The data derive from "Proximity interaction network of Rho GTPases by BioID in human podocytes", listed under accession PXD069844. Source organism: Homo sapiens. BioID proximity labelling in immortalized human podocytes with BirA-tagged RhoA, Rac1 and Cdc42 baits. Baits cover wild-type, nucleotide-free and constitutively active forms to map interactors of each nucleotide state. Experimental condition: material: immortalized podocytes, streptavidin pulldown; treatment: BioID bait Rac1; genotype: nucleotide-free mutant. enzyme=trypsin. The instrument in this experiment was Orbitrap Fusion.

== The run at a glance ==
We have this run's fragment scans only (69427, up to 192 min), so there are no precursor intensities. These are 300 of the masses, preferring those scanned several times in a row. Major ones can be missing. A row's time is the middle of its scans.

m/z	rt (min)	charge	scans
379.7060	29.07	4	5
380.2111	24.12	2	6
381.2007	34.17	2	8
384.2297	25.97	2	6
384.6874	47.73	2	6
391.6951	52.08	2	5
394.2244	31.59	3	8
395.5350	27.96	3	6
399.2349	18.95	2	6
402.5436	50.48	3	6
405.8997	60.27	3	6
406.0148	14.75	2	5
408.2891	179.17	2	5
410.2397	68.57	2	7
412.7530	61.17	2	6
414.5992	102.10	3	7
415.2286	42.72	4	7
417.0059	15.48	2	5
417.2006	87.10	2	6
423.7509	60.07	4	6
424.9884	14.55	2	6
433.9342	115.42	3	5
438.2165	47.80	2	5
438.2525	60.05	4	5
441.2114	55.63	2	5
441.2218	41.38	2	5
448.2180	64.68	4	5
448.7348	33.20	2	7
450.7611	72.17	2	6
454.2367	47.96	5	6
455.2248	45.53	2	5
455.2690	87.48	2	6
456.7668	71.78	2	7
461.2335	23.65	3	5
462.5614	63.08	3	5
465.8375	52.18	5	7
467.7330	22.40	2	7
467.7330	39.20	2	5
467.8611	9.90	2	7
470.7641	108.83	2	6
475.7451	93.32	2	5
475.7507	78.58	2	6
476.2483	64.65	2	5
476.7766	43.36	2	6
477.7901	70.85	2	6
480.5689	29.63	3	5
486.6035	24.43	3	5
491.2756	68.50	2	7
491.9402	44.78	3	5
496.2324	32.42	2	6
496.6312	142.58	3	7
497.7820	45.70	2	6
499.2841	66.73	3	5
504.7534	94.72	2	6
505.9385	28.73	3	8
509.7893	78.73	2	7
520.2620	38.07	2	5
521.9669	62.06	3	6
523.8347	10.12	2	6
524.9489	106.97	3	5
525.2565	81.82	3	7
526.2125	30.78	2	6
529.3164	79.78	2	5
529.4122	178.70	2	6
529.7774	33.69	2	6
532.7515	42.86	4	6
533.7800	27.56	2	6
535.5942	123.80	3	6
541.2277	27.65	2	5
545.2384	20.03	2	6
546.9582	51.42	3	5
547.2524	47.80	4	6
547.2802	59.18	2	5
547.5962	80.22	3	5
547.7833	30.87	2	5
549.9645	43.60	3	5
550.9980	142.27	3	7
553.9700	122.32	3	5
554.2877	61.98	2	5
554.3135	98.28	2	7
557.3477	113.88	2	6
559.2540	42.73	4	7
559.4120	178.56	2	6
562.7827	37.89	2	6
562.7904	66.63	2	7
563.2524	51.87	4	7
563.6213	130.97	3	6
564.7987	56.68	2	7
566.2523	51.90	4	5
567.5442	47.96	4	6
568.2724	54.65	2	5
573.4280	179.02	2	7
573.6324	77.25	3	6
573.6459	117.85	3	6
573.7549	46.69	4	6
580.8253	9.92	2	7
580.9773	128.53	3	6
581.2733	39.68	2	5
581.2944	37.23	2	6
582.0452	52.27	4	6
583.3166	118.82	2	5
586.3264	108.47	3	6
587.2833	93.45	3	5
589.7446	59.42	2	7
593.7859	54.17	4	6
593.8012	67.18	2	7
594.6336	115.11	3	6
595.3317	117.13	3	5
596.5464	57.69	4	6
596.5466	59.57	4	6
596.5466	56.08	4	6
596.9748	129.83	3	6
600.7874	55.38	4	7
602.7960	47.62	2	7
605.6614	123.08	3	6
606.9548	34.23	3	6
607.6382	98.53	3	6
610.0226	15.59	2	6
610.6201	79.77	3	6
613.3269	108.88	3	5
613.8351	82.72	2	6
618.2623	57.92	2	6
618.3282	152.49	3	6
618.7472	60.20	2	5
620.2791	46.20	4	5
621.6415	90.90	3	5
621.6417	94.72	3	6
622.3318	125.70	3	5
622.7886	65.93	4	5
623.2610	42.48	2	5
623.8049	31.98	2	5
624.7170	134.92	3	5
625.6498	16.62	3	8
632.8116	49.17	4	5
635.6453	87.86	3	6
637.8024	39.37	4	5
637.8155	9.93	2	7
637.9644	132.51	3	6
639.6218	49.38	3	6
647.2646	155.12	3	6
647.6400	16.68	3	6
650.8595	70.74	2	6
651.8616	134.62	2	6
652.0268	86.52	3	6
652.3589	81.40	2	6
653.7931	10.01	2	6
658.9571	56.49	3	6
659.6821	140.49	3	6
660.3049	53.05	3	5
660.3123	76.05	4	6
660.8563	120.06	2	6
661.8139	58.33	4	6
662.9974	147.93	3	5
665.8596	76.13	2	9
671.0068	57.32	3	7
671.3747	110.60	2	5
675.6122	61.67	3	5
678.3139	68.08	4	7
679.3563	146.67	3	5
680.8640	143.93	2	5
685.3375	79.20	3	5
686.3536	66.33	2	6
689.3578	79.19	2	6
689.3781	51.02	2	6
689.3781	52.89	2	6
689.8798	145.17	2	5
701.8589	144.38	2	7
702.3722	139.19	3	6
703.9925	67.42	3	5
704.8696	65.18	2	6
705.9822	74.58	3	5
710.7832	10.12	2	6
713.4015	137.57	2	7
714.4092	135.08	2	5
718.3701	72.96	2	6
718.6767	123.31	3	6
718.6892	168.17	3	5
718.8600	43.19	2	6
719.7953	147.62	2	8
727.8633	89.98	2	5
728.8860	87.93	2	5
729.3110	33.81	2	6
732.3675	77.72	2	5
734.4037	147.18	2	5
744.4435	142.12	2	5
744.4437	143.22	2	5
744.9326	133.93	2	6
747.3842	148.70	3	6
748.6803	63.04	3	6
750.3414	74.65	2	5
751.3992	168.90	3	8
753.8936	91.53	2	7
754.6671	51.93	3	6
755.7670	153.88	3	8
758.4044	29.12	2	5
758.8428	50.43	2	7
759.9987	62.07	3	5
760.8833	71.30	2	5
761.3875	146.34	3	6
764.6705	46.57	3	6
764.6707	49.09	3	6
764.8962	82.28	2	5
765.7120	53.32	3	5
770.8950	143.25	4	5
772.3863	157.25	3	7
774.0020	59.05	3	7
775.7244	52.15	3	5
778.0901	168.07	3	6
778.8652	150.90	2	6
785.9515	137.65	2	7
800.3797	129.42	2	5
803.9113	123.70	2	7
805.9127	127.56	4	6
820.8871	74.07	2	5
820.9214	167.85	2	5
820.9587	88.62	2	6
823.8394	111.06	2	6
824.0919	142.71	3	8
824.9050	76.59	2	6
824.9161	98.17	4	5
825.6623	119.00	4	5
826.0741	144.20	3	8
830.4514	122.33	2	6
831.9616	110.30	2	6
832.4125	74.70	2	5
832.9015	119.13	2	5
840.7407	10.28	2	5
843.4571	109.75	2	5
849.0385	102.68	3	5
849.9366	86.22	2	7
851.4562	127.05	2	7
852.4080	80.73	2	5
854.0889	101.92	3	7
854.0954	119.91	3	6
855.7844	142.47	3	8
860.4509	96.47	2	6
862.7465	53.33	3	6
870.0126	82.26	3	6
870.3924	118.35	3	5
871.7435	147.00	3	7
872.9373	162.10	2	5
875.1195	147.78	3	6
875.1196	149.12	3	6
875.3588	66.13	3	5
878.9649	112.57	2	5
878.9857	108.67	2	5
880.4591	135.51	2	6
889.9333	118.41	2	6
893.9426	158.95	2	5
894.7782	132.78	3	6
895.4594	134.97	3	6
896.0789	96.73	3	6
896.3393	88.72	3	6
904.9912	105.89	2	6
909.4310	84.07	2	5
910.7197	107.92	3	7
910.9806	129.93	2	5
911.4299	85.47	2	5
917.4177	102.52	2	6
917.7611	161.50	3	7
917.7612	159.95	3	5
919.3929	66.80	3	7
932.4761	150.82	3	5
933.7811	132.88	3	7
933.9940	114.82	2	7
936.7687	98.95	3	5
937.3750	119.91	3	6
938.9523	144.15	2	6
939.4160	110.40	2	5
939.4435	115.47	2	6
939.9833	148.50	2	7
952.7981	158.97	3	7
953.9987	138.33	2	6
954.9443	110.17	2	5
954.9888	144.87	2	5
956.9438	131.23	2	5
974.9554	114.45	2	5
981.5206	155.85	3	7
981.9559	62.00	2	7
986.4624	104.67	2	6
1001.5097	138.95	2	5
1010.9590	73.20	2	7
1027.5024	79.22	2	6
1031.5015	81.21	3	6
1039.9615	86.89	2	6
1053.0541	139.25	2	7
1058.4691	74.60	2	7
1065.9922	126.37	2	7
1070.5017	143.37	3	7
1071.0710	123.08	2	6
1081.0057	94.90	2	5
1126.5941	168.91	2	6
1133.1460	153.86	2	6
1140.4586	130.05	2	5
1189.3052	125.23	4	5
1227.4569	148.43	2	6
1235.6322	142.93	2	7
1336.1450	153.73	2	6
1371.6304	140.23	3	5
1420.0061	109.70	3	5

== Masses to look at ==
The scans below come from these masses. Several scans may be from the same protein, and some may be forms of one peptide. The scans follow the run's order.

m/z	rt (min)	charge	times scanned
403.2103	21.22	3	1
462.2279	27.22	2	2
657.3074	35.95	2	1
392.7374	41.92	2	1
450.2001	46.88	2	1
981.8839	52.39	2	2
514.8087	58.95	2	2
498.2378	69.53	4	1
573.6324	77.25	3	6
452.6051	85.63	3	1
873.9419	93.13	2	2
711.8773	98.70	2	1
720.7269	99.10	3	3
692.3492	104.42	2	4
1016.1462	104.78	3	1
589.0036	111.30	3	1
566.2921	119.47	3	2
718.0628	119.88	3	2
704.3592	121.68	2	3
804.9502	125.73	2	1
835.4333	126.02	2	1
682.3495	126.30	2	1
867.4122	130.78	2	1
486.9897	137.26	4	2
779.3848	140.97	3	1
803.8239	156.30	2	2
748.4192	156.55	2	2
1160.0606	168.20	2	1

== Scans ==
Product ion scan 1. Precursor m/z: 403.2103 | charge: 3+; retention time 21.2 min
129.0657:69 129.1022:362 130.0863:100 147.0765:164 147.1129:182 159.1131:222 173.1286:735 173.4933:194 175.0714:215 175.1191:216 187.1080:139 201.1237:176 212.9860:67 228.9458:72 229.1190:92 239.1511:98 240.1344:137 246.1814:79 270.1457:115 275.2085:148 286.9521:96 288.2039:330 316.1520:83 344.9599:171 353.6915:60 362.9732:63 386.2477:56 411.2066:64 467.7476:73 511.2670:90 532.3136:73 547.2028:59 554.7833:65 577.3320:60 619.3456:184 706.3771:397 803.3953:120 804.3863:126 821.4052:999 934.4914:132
Peaks accounted for: 147.1129 [y1], 275.2085 [y2], 532.3136 [y4], 619.3456 [y5], 706.3771 [y6], 353.6915 [y6++], 821.4052 [y7], 411.2066 [y7++], 934.4914 [y8], 467.7476 [y8++], 511.2670 [y9++], 554.7833 [y10++], 187.1080 [b2], 129.1022 [y1-H2O], 130.0863 [y1-NH3], 386.2477 [y3-NH3], 803.3953 [y7-H2O], 804.3863 [y7-NH3], 159.1131 [a2], 147.0765 [internal SS-CO], 173.1286 [internal SI-CO], 175.0714 [internal SS], 201.1237 [internal SI], 229.1190 [internal ID], 316.1520 [internal SID]
Best match: VSSIDSSEQKK, 99%
Protein: Rho GTPase-activating protein 12 (ARHGAP12, Q8IWW6)

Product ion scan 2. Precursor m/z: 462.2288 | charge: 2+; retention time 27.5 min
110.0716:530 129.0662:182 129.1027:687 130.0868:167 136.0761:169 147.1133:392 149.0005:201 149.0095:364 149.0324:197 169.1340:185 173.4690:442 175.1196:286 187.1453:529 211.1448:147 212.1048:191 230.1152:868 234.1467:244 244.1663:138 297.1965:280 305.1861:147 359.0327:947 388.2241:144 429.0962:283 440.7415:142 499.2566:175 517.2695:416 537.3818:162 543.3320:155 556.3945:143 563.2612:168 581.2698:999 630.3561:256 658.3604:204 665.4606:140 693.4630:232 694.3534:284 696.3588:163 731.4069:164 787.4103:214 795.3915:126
Peaks accounted for: 147.1133 [y1], 234.1467 [y2], 305.1861 [y3], 581.2698 [y5], 694.3534 [y6], 795.3915 [y7], 129.0662 [b2], 230.1152 [b3], 129.1027 [y1-H2O], 130.0868 [y1-NH3], 388.2241 [y4-CH4SO], 517.2695 [y5-CH4SO], 563.2612 [y5-H2O], 212.1048 [b3-H2O]
Best match: GATIEM[Oxidation]ASK, 99%
Protein: Rho GTPase-activating protein 12 (ARHGAP12, Q8IWW6)

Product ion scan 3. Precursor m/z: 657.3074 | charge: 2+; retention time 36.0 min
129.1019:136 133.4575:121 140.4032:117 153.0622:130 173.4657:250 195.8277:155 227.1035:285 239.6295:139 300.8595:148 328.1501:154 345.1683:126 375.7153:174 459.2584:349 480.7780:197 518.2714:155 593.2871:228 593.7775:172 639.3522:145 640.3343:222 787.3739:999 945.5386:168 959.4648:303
Peaks accounted for: 959.4648 [y7], 227.1035 [b2], 129.1019 [y1-H2O]
Best match: EPQYLEMEFK, 60%
Protein: Integrator complex subunit 1 (INTS1, Q8N201), if the peptide is right

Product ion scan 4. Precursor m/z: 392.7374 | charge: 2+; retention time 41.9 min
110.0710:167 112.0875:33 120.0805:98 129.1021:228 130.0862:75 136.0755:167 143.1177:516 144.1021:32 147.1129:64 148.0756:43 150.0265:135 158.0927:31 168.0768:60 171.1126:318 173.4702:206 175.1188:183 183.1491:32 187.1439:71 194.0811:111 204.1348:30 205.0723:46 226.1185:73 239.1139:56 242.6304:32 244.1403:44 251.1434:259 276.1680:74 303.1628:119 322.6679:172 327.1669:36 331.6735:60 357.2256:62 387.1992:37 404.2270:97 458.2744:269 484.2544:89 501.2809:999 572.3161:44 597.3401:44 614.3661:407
Peaks accounted for: 175.1188 [y1], 276.1680 [y2], 404.2270 [y3], 501.2809 [y4], 251.1434 [y4++], 614.3661 [y5], 357.2256 [y6++], 171.1126 [b2], 158.0927 [y1-NH3], 387.1992 [y3-NH3], 484.2544 [y4-NH3], 242.6304 [y4-NH3++], 597.3401 [y5-NH3], 143.1177 [a2], 226.1185 [internal PQ], 327.1669 [internal PQT], 112.0875 [imm R-NH3]
Best match: AVLPQTR, 99%
Protein: Disintegrin and metalloproteinase domain-containing protein 9 (ADAM9, Q13443)

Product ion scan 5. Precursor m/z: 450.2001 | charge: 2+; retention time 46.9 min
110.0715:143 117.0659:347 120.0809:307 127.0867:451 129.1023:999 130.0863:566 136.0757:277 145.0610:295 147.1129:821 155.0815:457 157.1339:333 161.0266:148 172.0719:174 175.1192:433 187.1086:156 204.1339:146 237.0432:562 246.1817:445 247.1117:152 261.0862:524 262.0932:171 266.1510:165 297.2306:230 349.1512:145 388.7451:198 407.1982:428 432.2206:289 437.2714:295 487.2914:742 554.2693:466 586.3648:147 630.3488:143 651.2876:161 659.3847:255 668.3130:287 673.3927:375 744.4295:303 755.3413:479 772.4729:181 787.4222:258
Peaks accounted for: 147.1129 [y1], 246.1817 [y2], 407.1982 [y3], 554.2693 [y4], 668.3130 [y5], 755.3413 [y6], 145.0610 [b2], 129.1023 [y1-H2O], 130.0863 [y1-NH3], 651.2876 [y5-NH3], 117.0659 [a2], 349.1512 [internal SNF], 120.0809 [imm F]
Best match: GSSNFC[Carboxymethyl]VK, 99%
Protein: S-adenosylhomocysteine hydrolase-like protein 1 (AHCYL1, O43865)

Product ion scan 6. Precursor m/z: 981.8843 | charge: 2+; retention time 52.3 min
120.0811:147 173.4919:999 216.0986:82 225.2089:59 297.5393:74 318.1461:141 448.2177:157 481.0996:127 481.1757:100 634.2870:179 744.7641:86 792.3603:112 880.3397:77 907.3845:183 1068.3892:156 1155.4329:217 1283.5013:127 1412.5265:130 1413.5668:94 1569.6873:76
Peaks accounted for: 448.2177 [y4], 634.2870 [y6], 792.3603 [y8], 907.3845 [y9], 1068.3892 [y10], 1155.4329 [y11], 1283.5013 [y12], 1412.5265 [y13], 318.1461 [b3-H2O], 216.0986 [internal SQ], 120.0811 [imm F]
Best match: TSFSQEQSC[Carboxymethyl]DSAGEGSER, 90%
Protein: Rho GTPase-activating protein 12 (ARHGAP12, Q8IWW6)

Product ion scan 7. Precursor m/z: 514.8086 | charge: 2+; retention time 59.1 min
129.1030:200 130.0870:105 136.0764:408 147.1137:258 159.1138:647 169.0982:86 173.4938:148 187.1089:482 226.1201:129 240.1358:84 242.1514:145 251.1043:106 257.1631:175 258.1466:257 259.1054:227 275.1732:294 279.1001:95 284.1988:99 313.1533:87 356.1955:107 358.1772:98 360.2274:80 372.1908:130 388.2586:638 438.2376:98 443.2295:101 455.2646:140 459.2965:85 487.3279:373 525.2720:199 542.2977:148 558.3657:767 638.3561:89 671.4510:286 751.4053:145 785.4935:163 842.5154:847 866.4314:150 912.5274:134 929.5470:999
Peaks accounted for: 147.1137 [y1], 275.1732 [y2], 388.2586 [y3], 487.3279 [y4], 558.3657 [y5], 671.4510 [y6], 785.4935 [y7], 842.5154 [y8], 929.5470 [y9], 187.1089 [b2], 358.1772 [b4], 542.2977 [b6], 129.1030 [y1-H2O], 130.0870 [y1-NH3], 257.1631 [y2-H2O], 258.1466 [y2-NH3], 912.5274 [y9-NH3], 169.0982 [b2-H2O], 226.1201 [b3-H2O], 525.2720 [b6-NH3], 159.1138 [a2], 242.1514 [internal IQ], 259.1054 [internal SGN], 284.1988 [internal LAV], 356.1955 [internal GNLA], 372.1908 [internal SGNL]
Best match: VSGNLAVIQK, 99%
Protein: Rho GTPase-activating protein 12 (ARHGAP12, Q8IWW6)

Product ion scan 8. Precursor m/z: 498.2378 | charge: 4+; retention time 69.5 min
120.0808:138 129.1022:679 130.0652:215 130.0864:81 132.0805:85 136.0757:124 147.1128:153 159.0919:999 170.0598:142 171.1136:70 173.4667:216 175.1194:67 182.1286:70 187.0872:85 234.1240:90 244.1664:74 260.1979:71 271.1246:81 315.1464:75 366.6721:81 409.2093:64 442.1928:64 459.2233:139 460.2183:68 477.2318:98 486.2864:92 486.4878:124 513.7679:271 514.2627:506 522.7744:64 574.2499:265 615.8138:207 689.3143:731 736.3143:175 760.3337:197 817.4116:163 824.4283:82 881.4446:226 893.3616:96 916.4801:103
Peaks accounted for: 147.1128 [y1], 477.2318 [y4], 689.3143 [y6], 817.4116 [y7], 409.2093 [y7++], 916.4801 [y8], 522.7744 [y9++], 615.8138 [y10++], 459.2233 [b4], 574.2499 [b5], 760.3337 [b6], 129.1022 [y1-H2O], 130.0864 [y1-NH3], 513.7679 [y9-H2O++], 514.2627 [y9-NH3++], 442.1928 [b4-NH3], 315.1464 [internal WQ], 159.0919 [imm W]
Best match: KTNDDWWQVKPDENSK, 99%
Protein: Rho GTPase-activating protein 12 (ARHGAP12, Q8IWW6)

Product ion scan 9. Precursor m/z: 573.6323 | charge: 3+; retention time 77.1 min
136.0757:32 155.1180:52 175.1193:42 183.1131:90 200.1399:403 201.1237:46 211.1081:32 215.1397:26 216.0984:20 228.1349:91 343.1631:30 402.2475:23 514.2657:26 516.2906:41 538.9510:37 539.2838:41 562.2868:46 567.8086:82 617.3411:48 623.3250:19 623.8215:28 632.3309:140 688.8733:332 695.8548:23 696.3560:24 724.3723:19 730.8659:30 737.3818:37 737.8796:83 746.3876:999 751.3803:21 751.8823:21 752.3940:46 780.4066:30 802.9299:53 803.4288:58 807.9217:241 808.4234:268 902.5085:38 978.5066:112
Peaks accounted for: 175.1193 [y1], 402.2475 [y3], 516.2906 [y4], 617.3411 [y5], 780.4066 [y6], 978.5066 [y8], 567.8086 [y9++], 632.3309 [y10++], 688.8733 [y11++], 746.3876 [y12++], 802.9299 [y13++], 228.1349 [b2], 343.1631 [b3], 623.3250 [y10-H2O++], 623.8215 [y10-NH3++], 737.3818 [y12-H2O++], 737.8796 [y12-NH3++], 211.1081 [b2-NH3], 724.3723 [b6-NH3], 200.1399 [a2], 216.0984 [internal TN], 514.2657 [internal DIER], 136.0757 [imm Y], 803.4288 [y13++ isotope]
Best match: NLDIERPTYTNLNR, 99%
Protein: Tubulin alpha-1B chain (TUBA1B, P68363) (or a close relative)

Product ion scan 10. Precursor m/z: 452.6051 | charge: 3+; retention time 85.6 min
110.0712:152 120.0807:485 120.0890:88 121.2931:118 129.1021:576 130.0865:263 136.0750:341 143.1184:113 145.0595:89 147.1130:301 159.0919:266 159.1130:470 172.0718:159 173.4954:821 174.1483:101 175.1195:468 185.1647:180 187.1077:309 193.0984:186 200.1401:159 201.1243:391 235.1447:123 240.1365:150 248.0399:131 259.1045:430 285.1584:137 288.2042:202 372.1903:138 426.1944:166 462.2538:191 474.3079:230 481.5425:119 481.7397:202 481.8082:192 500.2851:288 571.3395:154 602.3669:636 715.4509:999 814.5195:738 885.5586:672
Compared with scan 7, this peptide measures about 327.19 Da heavier. Recurring here: scan 7's b2. Shifted by that mass: scan 7's y1 to 474.3079 (y3 here), y2 to 602.3669 (y4 here), y3 to 715.4509 (y5 here), y4 to 814.5195 (y6 here), y5 to 885.5586 (y7 here).
Peaks accounted for: 175.1195 [y1], 288.2042 [y2], 474.3079 [y3], 602.3669 [y4], 715.4509 [y5], 814.5195 [y6], 885.5586 [y7], 187.1077 [b2], 159.1130 [a2], 259.1045 [internal SGN], 285.1584 [internal GNL], 372.1903 [internal SGNL]
Best match: VSGNLAVIQK[Carboxymethyl]LR, 75%
Protein: Rho GTPase-activating protein 12 (ARHGAP12, Q8IWW6), if the peptide is right

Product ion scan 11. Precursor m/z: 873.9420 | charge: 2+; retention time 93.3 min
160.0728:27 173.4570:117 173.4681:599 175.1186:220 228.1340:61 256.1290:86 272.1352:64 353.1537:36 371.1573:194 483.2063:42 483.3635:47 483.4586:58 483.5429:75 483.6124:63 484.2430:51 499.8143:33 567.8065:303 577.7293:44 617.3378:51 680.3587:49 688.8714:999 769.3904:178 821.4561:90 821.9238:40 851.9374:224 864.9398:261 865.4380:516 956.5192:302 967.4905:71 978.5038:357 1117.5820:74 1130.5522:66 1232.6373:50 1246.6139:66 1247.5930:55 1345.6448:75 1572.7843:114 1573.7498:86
Compared with scan 9, this peptide measures about 27.99 Da heavier. The peaks in common include that scan's y1, y5, y8, y9++ and y11++. Moved by the same mass: that scan's b2 to 256.1290, b3 to 371.1573.
Peaks accounted for: 175.1186 [y1], 617.3378 [y5], 978.5038 [y8], 567.8065 [y9++], 688.8714 [y11++], 256.1290 [b2], 371.1573 [b3], 484.2430 [b4], 769.3904 [b6], 967.4905 [b8], 1130.5522 [b9], 1345.6448 [b11], 1572.7843 [b13], 272.1352 [y2-NH3], 1117.5820 [y9-NH3], 1246.6139 [y10-NH3], 680.3587 [y11-NH3++], 228.1340 [a2], 864.9398 [parent-H2O++], 865.4380 [parent-NH3++]
Best match: [Formyl]-NLDIERPTYTNLNR, 80%
Protein: Tubulin alpha-1B chain (TUBA1B, P68363) (or a close relative), if the peptide is right

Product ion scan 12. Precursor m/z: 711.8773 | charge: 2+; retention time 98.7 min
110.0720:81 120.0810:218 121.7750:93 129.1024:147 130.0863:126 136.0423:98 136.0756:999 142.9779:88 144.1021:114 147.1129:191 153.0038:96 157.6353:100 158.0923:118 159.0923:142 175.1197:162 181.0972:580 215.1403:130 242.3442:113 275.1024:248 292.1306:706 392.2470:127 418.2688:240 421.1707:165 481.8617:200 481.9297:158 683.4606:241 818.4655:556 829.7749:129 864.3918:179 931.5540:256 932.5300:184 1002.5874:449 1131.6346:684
Peaks accounted for: 147.1129 [y1], 418.2688 [y4], 818.4655 [y8], 931.5540 [y9], 1002.5874 [y10], 1131.6346 [y11], 292.1306 [b2], 421.1707 [b3], 129.1024 [y1-H2O], 130.0863 [y1-NH3], 275.1024 [b2-NH3], 136.0756 [imm Y]
Best match: YQEALSELATAVK, 99%
Protein: Protein C1orf43 (C1orf43, Q9BWL3)

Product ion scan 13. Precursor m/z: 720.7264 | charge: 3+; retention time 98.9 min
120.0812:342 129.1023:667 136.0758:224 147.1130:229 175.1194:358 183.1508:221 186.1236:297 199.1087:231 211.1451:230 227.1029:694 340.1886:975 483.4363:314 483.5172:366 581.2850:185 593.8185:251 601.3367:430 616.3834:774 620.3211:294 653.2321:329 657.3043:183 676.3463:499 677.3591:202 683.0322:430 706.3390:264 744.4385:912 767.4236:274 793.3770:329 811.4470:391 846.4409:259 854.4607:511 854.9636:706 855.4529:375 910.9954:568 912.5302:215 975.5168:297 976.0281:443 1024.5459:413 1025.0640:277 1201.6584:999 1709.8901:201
Peaks accounted for: 175.1194 [y1], 616.3834 [y6], 744.4385 [y7], 1201.6584 [y12], 601.3367 [y12++], 767.4236 [y15++], 854.4607 [y17++], 910.9954 [y18++], 975.5168 [y19++], 683.0322 [y20+++], 211.1451 [b2], 340.1886 [b3], 912.5302 [y9-H2O], 183.1508 [a2], 186.1236 [internal GK], 199.1087 [internal PE-CO], 227.1029 [internal PE], 120.0812 [imm F], 854.9636 [y17++ isotope]
Best match: LPELSSFGKPSSSVQGTGLIR, 90%
Protein: Rho GTPase-activating protein 12 (ARHGAP12, Q8IWW6)

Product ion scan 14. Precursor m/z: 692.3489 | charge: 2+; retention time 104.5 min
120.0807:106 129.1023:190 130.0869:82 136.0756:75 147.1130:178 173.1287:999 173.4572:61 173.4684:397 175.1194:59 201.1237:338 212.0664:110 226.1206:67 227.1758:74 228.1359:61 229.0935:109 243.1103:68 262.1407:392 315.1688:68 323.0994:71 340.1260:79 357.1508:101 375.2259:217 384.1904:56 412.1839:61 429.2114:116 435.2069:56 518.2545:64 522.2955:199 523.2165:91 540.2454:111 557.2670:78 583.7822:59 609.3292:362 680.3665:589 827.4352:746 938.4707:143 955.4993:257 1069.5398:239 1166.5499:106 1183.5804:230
Peaks accounted for: 147.1130 [y1], 262.1407 [y2], 375.2259 [y3], 522.2955 [y4], 609.3292 [y5], 680.3665 [y6], 827.4352 [y7], 955.4993 [y8], 1069.5398 [y9], 1183.5804 [y10], 201.1237 [b2], 315.1688 [b3], 429.2114 [b4], 557.2670 [b5], 129.1023 [y1-H2O], 130.0869 [y1-NH3], 938.4707 [y8-NH3], 1166.5499 [y10-NH3], 583.7822 [y10-NH3++], 412.1839 [b4-NH3], 540.2454 [b5-NH3], 173.1287 [a2], 228.1359 [internal LN], 229.0935 [internal NN], 243.1103 [internal NQ], 357.1508 [internal NNQ], 120.0807 [imm F]
Best match: SLNNQFASFIDK, 99%
Protein: Keratin, type II cytoskeletal 1 (KRT1, P04264) (or a close relative), a common contaminant

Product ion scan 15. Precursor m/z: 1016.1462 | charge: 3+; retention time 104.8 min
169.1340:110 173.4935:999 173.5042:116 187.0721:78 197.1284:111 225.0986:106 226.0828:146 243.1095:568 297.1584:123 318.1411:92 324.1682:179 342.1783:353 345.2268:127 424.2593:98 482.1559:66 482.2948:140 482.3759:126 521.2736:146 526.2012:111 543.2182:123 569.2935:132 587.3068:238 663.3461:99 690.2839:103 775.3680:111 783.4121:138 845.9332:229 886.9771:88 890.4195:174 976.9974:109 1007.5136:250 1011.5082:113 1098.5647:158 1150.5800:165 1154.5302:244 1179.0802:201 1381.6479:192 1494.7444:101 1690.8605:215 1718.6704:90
Peaks accounted for: 783.4121 [y7], 1098.5647 [y10], 663.3461 [y12++], 976.9974 [y18++], 1150.5800 [y21++], 1179.0802 [y22++], 187.0721 [b2], 543.2182 [b5], 690.2839 [b6]
Best match: DANQNFGPSYNQGQTVNLSLDLTHNNGK, 90%
Protein: Rho GTPase-activating protein 12 (ARHGAP12, Q8IWW6)
Apparently also in the isolation window: QNVPVINITYDSTPEDVK [z=2] - 243.1095 [b2], 342.1783 [b3], 587.3068 [y5], 890.4195 [y8], 1154.5302 [y10], 1381.6479 [y12], 1494.7444 [y13], 1690.8605 [y15]

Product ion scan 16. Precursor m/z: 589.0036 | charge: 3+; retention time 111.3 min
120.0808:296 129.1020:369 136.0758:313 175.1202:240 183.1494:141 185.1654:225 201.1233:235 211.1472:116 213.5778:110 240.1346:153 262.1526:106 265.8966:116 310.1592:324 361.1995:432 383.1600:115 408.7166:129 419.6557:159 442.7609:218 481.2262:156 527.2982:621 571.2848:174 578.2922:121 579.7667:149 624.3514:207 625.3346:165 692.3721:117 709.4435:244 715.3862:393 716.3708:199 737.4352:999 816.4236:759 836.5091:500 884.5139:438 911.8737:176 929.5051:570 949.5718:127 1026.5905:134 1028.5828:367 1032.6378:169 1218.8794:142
Peaks accounted for: 175.1202 [y1], 361.1995 [y2], 816.4236 [y4], 408.7166 [y4++], 929.5051 [y5], 1028.5828 [y6], 527.2982 [b4], 624.3514 [b5], 737.4352 [b6], 836.5091 [b7], 1032.6378 [b9-H2O], 709.4435 [a6], 183.1494 [internal PI-CO], 211.1472 [internal PI]
Best match: RLQEPIVLTK[Biotin]WR, 90%
Protein: Rho GTPase-activating protein 12 (ARHGAP12, Q8IWW6)

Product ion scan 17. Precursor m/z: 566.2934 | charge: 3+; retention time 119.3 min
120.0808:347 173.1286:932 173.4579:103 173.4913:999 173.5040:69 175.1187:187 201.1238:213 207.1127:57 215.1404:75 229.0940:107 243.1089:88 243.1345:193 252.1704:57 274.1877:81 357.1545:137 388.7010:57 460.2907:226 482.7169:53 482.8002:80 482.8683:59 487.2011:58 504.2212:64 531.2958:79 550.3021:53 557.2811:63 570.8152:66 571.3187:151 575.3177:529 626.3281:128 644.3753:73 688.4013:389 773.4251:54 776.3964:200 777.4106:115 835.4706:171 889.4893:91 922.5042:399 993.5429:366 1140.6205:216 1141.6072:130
Against scan 14, the neutral mass is about 313.18 Da heavier. Recurring here: scan 14's b2. Shifted by that mass: that scan's y1 to 460.2907 (y3 here), y2 to 575.3177 (y4 here), y3 to 688.4013 (y5 here), y4 to 835.4706 (y6 here), y5 to 922.5042 (y7 here).
Peaks accounted for: 175.1187 [y1], 274.1877 [y2], 460.2907 [y3], 575.3177 [y4], 688.4013 [y5], 835.4706 [y6], 922.5042 [y7], 993.5429 [y8], 1140.6205 [y9], 570.8152 [y9++], 201.1238 [b2], 626.3281 [y10-NH3++], 173.1286 [a2], 229.0940 [internal NN], 243.1089 [internal NQ], 357.1545 [internal NNQ], 504.2212 [internal NNQF], 120.0808 [imm F]
Best match: SLNNQFASFIDK[Carboxymethyl]VR, 75%
Protein: Keratin, type II cytoskeletal 1 (KRT1, P04264) (or a close relative), a common contaminant, if the peptide is right

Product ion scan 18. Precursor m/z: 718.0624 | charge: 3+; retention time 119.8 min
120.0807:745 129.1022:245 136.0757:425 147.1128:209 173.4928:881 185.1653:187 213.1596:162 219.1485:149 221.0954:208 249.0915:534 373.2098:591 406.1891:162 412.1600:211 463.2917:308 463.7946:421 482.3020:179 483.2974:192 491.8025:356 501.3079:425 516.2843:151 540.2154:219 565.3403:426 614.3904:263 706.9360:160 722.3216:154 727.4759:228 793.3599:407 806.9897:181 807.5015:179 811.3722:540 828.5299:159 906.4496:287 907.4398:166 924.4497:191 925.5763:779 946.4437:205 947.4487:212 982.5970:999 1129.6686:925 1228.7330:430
Peaks accounted for: 147.1128 [y1], 373.2098 [y3], 501.3079 [y4], 614.3904 [y5], 727.4759 [y6], 828.5299 [y7], 925.5763 [y8], 463.2917 [y8++], 982.5970 [y9], 491.8025 [y9++], 1129.6686 [y10], 565.3403 [y10++], 1228.7330 [y11], 706.9360 [y13++], 806.9897 [y15++], 249.0915 [b2], 412.1600 [b3], 540.2154 [b4], 811.3722 [b7], 924.4497 [b8], 129.1022 [y1-H2O], 483.2974 [y4-H2O], 722.3216 [b6-H2O], 793.3599 [b7-H2O], 906.4496 [b8-H2O], 221.0954 [a2], 185.1653 [internal IV-CO], 213.1596 [internal IV], 120.0807 [imm F], 136.0757 [imm Y]
Best match: M[Oxidation]TYQSIAIVFGPTLLKPEK, 99%
Protein: Rho GTPase-activating protein 12 (ARHGAP12, Q8IWW6)

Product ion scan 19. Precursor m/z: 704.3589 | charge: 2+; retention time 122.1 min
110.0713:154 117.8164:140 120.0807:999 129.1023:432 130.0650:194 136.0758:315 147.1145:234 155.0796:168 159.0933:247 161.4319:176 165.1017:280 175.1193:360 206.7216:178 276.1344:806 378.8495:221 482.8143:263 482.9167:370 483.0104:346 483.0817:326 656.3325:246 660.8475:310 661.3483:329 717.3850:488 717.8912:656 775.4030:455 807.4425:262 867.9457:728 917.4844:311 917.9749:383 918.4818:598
Peaks accounted for: -
Best match: unidentified

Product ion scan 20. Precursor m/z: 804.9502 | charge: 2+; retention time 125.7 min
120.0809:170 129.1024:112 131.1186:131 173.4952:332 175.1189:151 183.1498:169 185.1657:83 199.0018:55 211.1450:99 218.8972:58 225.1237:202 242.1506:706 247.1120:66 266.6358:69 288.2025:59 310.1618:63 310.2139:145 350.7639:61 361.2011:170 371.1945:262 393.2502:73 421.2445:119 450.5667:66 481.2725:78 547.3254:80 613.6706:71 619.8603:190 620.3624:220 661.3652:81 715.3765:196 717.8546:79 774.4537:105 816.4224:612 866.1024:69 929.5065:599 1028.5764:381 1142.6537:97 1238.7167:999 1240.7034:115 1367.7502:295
Relative to scan 16, this peptide measures about 156.10 Da lighter. The peaks in common include scan 16's y1, y2, y4, y5 and y6. Moved by the same mass: scan 16's b4 to 371.1945 (b3 here).
Peaks accounted for: 175.1189 [y1], 361.2011 [y2], 715.3765 [y3], 816.4224 [y4], 929.5065 [y5], 1028.5764 [y6], 1238.7167 [y8], 619.8603 [y8++], 1367.7502 [y9], 242.1506 [b2], 371.1945 [b3], 225.1237 [b2-NH3], 183.1498 [internal PI-CO], 211.1450 [internal PI], 310.2139 [internal PIV], 620.3624 [y8++ isotope]
Best match: LQEPIVLTK[Biotin]WR, 90%
Protein: Rho GTPase-activating protein 12 (ARHGAP12, Q8IWW6)

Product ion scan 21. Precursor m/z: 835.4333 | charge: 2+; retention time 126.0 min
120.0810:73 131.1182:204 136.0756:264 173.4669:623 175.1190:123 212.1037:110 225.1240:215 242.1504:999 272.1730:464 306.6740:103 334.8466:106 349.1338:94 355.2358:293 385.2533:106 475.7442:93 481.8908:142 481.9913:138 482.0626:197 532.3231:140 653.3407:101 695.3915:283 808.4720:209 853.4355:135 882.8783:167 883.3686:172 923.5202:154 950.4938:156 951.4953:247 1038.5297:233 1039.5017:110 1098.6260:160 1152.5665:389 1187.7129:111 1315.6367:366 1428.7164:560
Peaks accounted for: 175.1190 [y1], 272.1730 [y2], 385.2533 [y3], 532.3231 [y4], 695.3915 [y5], 808.4720 [y6], 1152.5665 [y9], 1315.6367 [y10], 1428.7164 [y11], 242.1504 [b2], 355.2358 [b3], 225.1240 [b2-NH3], 120.0810 [imm F], 136.0756 [imm Y]
Best match: IQLYDNDIYFIPR, 98%
Protein: Lysine-specific demethylase RSBN1L (RSBN1L, Q6PCB5)

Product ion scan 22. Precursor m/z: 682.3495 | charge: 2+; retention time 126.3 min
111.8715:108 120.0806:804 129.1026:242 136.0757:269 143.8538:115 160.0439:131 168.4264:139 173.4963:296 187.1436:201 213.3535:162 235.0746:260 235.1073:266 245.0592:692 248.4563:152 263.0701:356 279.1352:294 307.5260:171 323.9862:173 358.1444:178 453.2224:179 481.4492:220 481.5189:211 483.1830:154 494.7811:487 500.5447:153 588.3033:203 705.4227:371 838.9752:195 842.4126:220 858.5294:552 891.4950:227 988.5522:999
Peaks accounted for: 705.4227 [y7], 891.4950 [y8], 988.5522 [y9], 494.7811 [y9++], 263.0701 [b2], 129.1026 [y1-H2O], 245.0592 [b2-H2O], 358.1444 [b3-H2O], 235.0746 [a2]
Best match: C[Carboxymethyl]TLPWGTLSSLK, 90%
Protein: Lysine-specific demethylase RSBN1L (RSBN1L, Q6PCB5)

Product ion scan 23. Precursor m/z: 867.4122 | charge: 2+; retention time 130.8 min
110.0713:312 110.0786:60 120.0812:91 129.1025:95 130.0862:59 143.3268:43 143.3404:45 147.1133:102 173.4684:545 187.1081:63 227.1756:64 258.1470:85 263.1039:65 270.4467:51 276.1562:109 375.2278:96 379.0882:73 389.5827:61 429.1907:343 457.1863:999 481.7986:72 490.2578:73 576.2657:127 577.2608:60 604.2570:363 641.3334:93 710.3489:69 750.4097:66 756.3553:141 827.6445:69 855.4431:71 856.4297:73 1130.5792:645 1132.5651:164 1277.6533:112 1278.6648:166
Peaks accounted for: 147.1133 [y1], 276.1562 [y2], 375.2278 [y3], 490.2578 [y4], 750.4097 [y6], 1130.5792 [y10], 1277.6533 [y11], 263.1039 [b2], 457.1863 [b4], 604.2570 [b5], 129.1025 [y1-H2O], 130.0862 [y1-NH3], 258.1470 [y2-H2O], 429.1907 [a4], 641.3334 [internal PGPEFL], 110.0713 [imm H], 120.0812 [imm F], 1278.6648 [y11 isotope]
Best match: [Formyl]-SFGHFPGPEFLDVEK, 80%; alternatively S[Formyl]FGHFPGPEFLDVEK, 10%
The fragments leave the site open.
Protein: Rho GTPase-activating protein 12 (ARHGAP12, Q8IWW6)

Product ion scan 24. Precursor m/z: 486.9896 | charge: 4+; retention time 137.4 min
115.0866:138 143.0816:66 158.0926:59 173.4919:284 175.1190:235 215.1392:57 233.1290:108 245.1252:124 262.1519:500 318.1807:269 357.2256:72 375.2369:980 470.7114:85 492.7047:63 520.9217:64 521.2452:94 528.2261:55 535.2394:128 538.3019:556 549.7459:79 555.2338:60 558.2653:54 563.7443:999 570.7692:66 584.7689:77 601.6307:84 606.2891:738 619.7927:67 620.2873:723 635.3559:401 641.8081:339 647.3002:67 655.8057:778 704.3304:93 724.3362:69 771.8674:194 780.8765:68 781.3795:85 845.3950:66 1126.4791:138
Peaks accounted for: -
Best match: no peptide assigned

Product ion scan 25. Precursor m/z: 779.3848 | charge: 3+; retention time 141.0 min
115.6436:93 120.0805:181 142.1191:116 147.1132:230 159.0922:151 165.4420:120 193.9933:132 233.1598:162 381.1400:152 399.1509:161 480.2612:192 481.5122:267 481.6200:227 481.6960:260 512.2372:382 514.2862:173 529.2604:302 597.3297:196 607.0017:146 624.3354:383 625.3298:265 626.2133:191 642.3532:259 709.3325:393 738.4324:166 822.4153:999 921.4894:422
Peaks accounted for: 147.1132 [y1], 480.2612 [y3], 709.3325 [y5], 822.4153 [y6], 921.4894 [y7], 529.2604 [b5], 642.3532 [b6], 399.1509 [b4-NH3], 512.2372 [b5-NH3], 624.3354 [b6-H2O], 120.0805 [imm F], 159.0922 [imm W]
Best match: QGTELLIQSDNDTVINDWFK, 90%
Protein: Rho GTPase-activating protein 12 (ARHGAP12, Q8IWW6)

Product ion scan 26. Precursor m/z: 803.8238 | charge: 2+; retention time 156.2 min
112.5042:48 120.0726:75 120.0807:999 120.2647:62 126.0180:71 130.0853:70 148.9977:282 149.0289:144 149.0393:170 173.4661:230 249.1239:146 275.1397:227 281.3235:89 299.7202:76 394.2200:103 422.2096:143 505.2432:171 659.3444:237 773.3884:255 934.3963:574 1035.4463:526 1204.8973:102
Peaks accounted for: -
Best match: not identified

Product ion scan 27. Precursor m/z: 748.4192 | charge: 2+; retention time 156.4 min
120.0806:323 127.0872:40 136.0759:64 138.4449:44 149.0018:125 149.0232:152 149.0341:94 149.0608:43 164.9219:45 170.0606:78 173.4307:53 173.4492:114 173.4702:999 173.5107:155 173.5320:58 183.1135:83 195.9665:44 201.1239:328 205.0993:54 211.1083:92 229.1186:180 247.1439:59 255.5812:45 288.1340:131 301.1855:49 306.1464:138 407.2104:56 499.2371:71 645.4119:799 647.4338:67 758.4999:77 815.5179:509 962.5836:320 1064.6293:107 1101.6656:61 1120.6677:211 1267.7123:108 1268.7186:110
Peaks accounted for: 645.4119 [y5], 758.4999 [y6], 815.5179 [y7], 962.5836 [y8], 1120.6677 [y10], 1267.7123 [y11], 229.1186 [b2], 211.1083 [b2-H2O], 201.1239 [a2], 205.0993 [internal FG], 247.1439 [internal VF], 288.1340 [internal FGT-H2O], 306.1464 [internal FGT], 120.0806 [imm F], 1268.7186 [y11 isotope]
Best match: EVFGTFGIPFLLR, 99%
Protein: Ubiquitin carboxyl-terminal hydrolase 7 (USP7, Q93009)

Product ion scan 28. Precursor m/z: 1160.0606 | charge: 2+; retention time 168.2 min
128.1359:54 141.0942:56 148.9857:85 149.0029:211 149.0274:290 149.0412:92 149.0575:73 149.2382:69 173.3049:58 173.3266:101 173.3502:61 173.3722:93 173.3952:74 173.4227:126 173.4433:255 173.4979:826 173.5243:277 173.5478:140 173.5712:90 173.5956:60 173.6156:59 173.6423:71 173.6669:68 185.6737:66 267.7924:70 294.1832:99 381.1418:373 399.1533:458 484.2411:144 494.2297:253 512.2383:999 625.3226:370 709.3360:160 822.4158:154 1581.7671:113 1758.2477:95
Against scan 25, the neutral mass is about 17.03 Da lighter. The peaks in common include scan 25's y5 and y6. Moved by the same mass: that scan's b5 to 512.2383, b6 to 625.3226.
Peaks accounted for: 294.1832 [y2], 709.3360 [y5], 822.4158 [y6], 399.1533 [b4], 512.2383 [b5], 625.3226 [b6], 381.1418 [b4-H2O], 494.2297 [b5-H2O], 484.2411 [a5]
Best match: [Gln->pyro-Glu]-QGTELLIQSDNDTVINDWFK, 90%
Protein: Rho GTPase-activating protein 12 (ARHGAP12, Q8IWW6)

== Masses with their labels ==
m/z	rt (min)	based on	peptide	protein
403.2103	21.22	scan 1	VSSIDSSEQKK	ARHGAP12
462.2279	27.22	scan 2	GATIEM[Oxidation]ASK	ARHGAP12
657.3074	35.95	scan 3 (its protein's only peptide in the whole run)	EPQYLEMEFK (uncertain)	INTS1, if the peptide is right (rests on one peptide)
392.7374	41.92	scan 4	AVLPQTR	ADAM9
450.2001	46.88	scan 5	GSSNFC[Carboxymethyl]VK	AHCYL1
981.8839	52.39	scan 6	TSFSQEQSC[Carboxymethyl]DSAGEGSER	ARHGAP12
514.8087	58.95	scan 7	VSGNLAVIQK	ARHGAP12
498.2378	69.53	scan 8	KTNDDWWQVKPDENSK	ARHGAP12
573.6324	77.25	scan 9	NLDIERPTYTNLNR	TUBA1B (or a close relative)
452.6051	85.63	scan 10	VSGNLAVIQK[Carboxymethyl]LR (uncertain)	ARHGAP12, if the peptide is right
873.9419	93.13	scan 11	[Formyl]-NLDIERPTYTNLNR (uncertain)	TUBA1B (or a close relative), if the peptide is right
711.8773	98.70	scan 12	YQEALSELATAVK	C1orf43
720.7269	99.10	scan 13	LPELSSFGKPSSSVQGTGLIR	ARHGAP12
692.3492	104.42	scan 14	SLNNQFASFIDK	KRT1 (or a close relative), a contaminant
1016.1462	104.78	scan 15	DANQNFGPSYNQGQTVNLSLDLTHNNGK	ARHGAP12
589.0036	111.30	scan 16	RLQEPIVLTK[Biotin]WR	ARHGAP12
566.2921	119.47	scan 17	SLNNQFASFIDK[Carboxymethyl]VR (uncertain)	KRT1 (or a close relative), a contaminant, if the peptide is right
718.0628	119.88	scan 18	M[Oxidation]TYQSIAIVFGPTLLKPEK	ARHGAP12
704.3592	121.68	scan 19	unknown	-
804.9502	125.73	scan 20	LQEPIVLTK[Biotin]WR	ARHGAP12
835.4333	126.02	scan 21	IQLYDNDIYFIPR	RSBN1L
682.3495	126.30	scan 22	C[Carboxymethyl]TLPWGTLSSLK	RSBN1L
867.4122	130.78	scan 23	[Formyl]-SFGHFPGPEFLDVEK (site uncertain)	ARHGAP12
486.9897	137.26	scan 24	unknown	-
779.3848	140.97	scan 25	QGTELLIQSDNDTVINDWFK	ARHGAP12
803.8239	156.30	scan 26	unknown	-
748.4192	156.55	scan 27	EVFGTFGIPFLLR	USP7
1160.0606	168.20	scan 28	[Gln->pyro-Glu]-QGTELLIQSDNDTVINDWFK	ARHGAP12

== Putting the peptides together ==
- Scans 1, 2, 6, 7, 8, 13, 15, 16, 18, 20, 23, 25 and 28: 12 peptides of Rho GTPase-activating protein 12 (ARHGAP12, Q8IWW6). These scans cover residues 45-60, 110-158, 176-208, 410-421, 526-534, 549-568, 615-625, 693-702 and 799-817 of its 846 residues. Scan 10 may belong here too.
- Scans 21 and 22: 2 peptides of Lysine-specific demethylase RSBN1L (RSBN1L, Q6PCB5). These scans cover residues 495-506 and 657-669 of its 846 residues.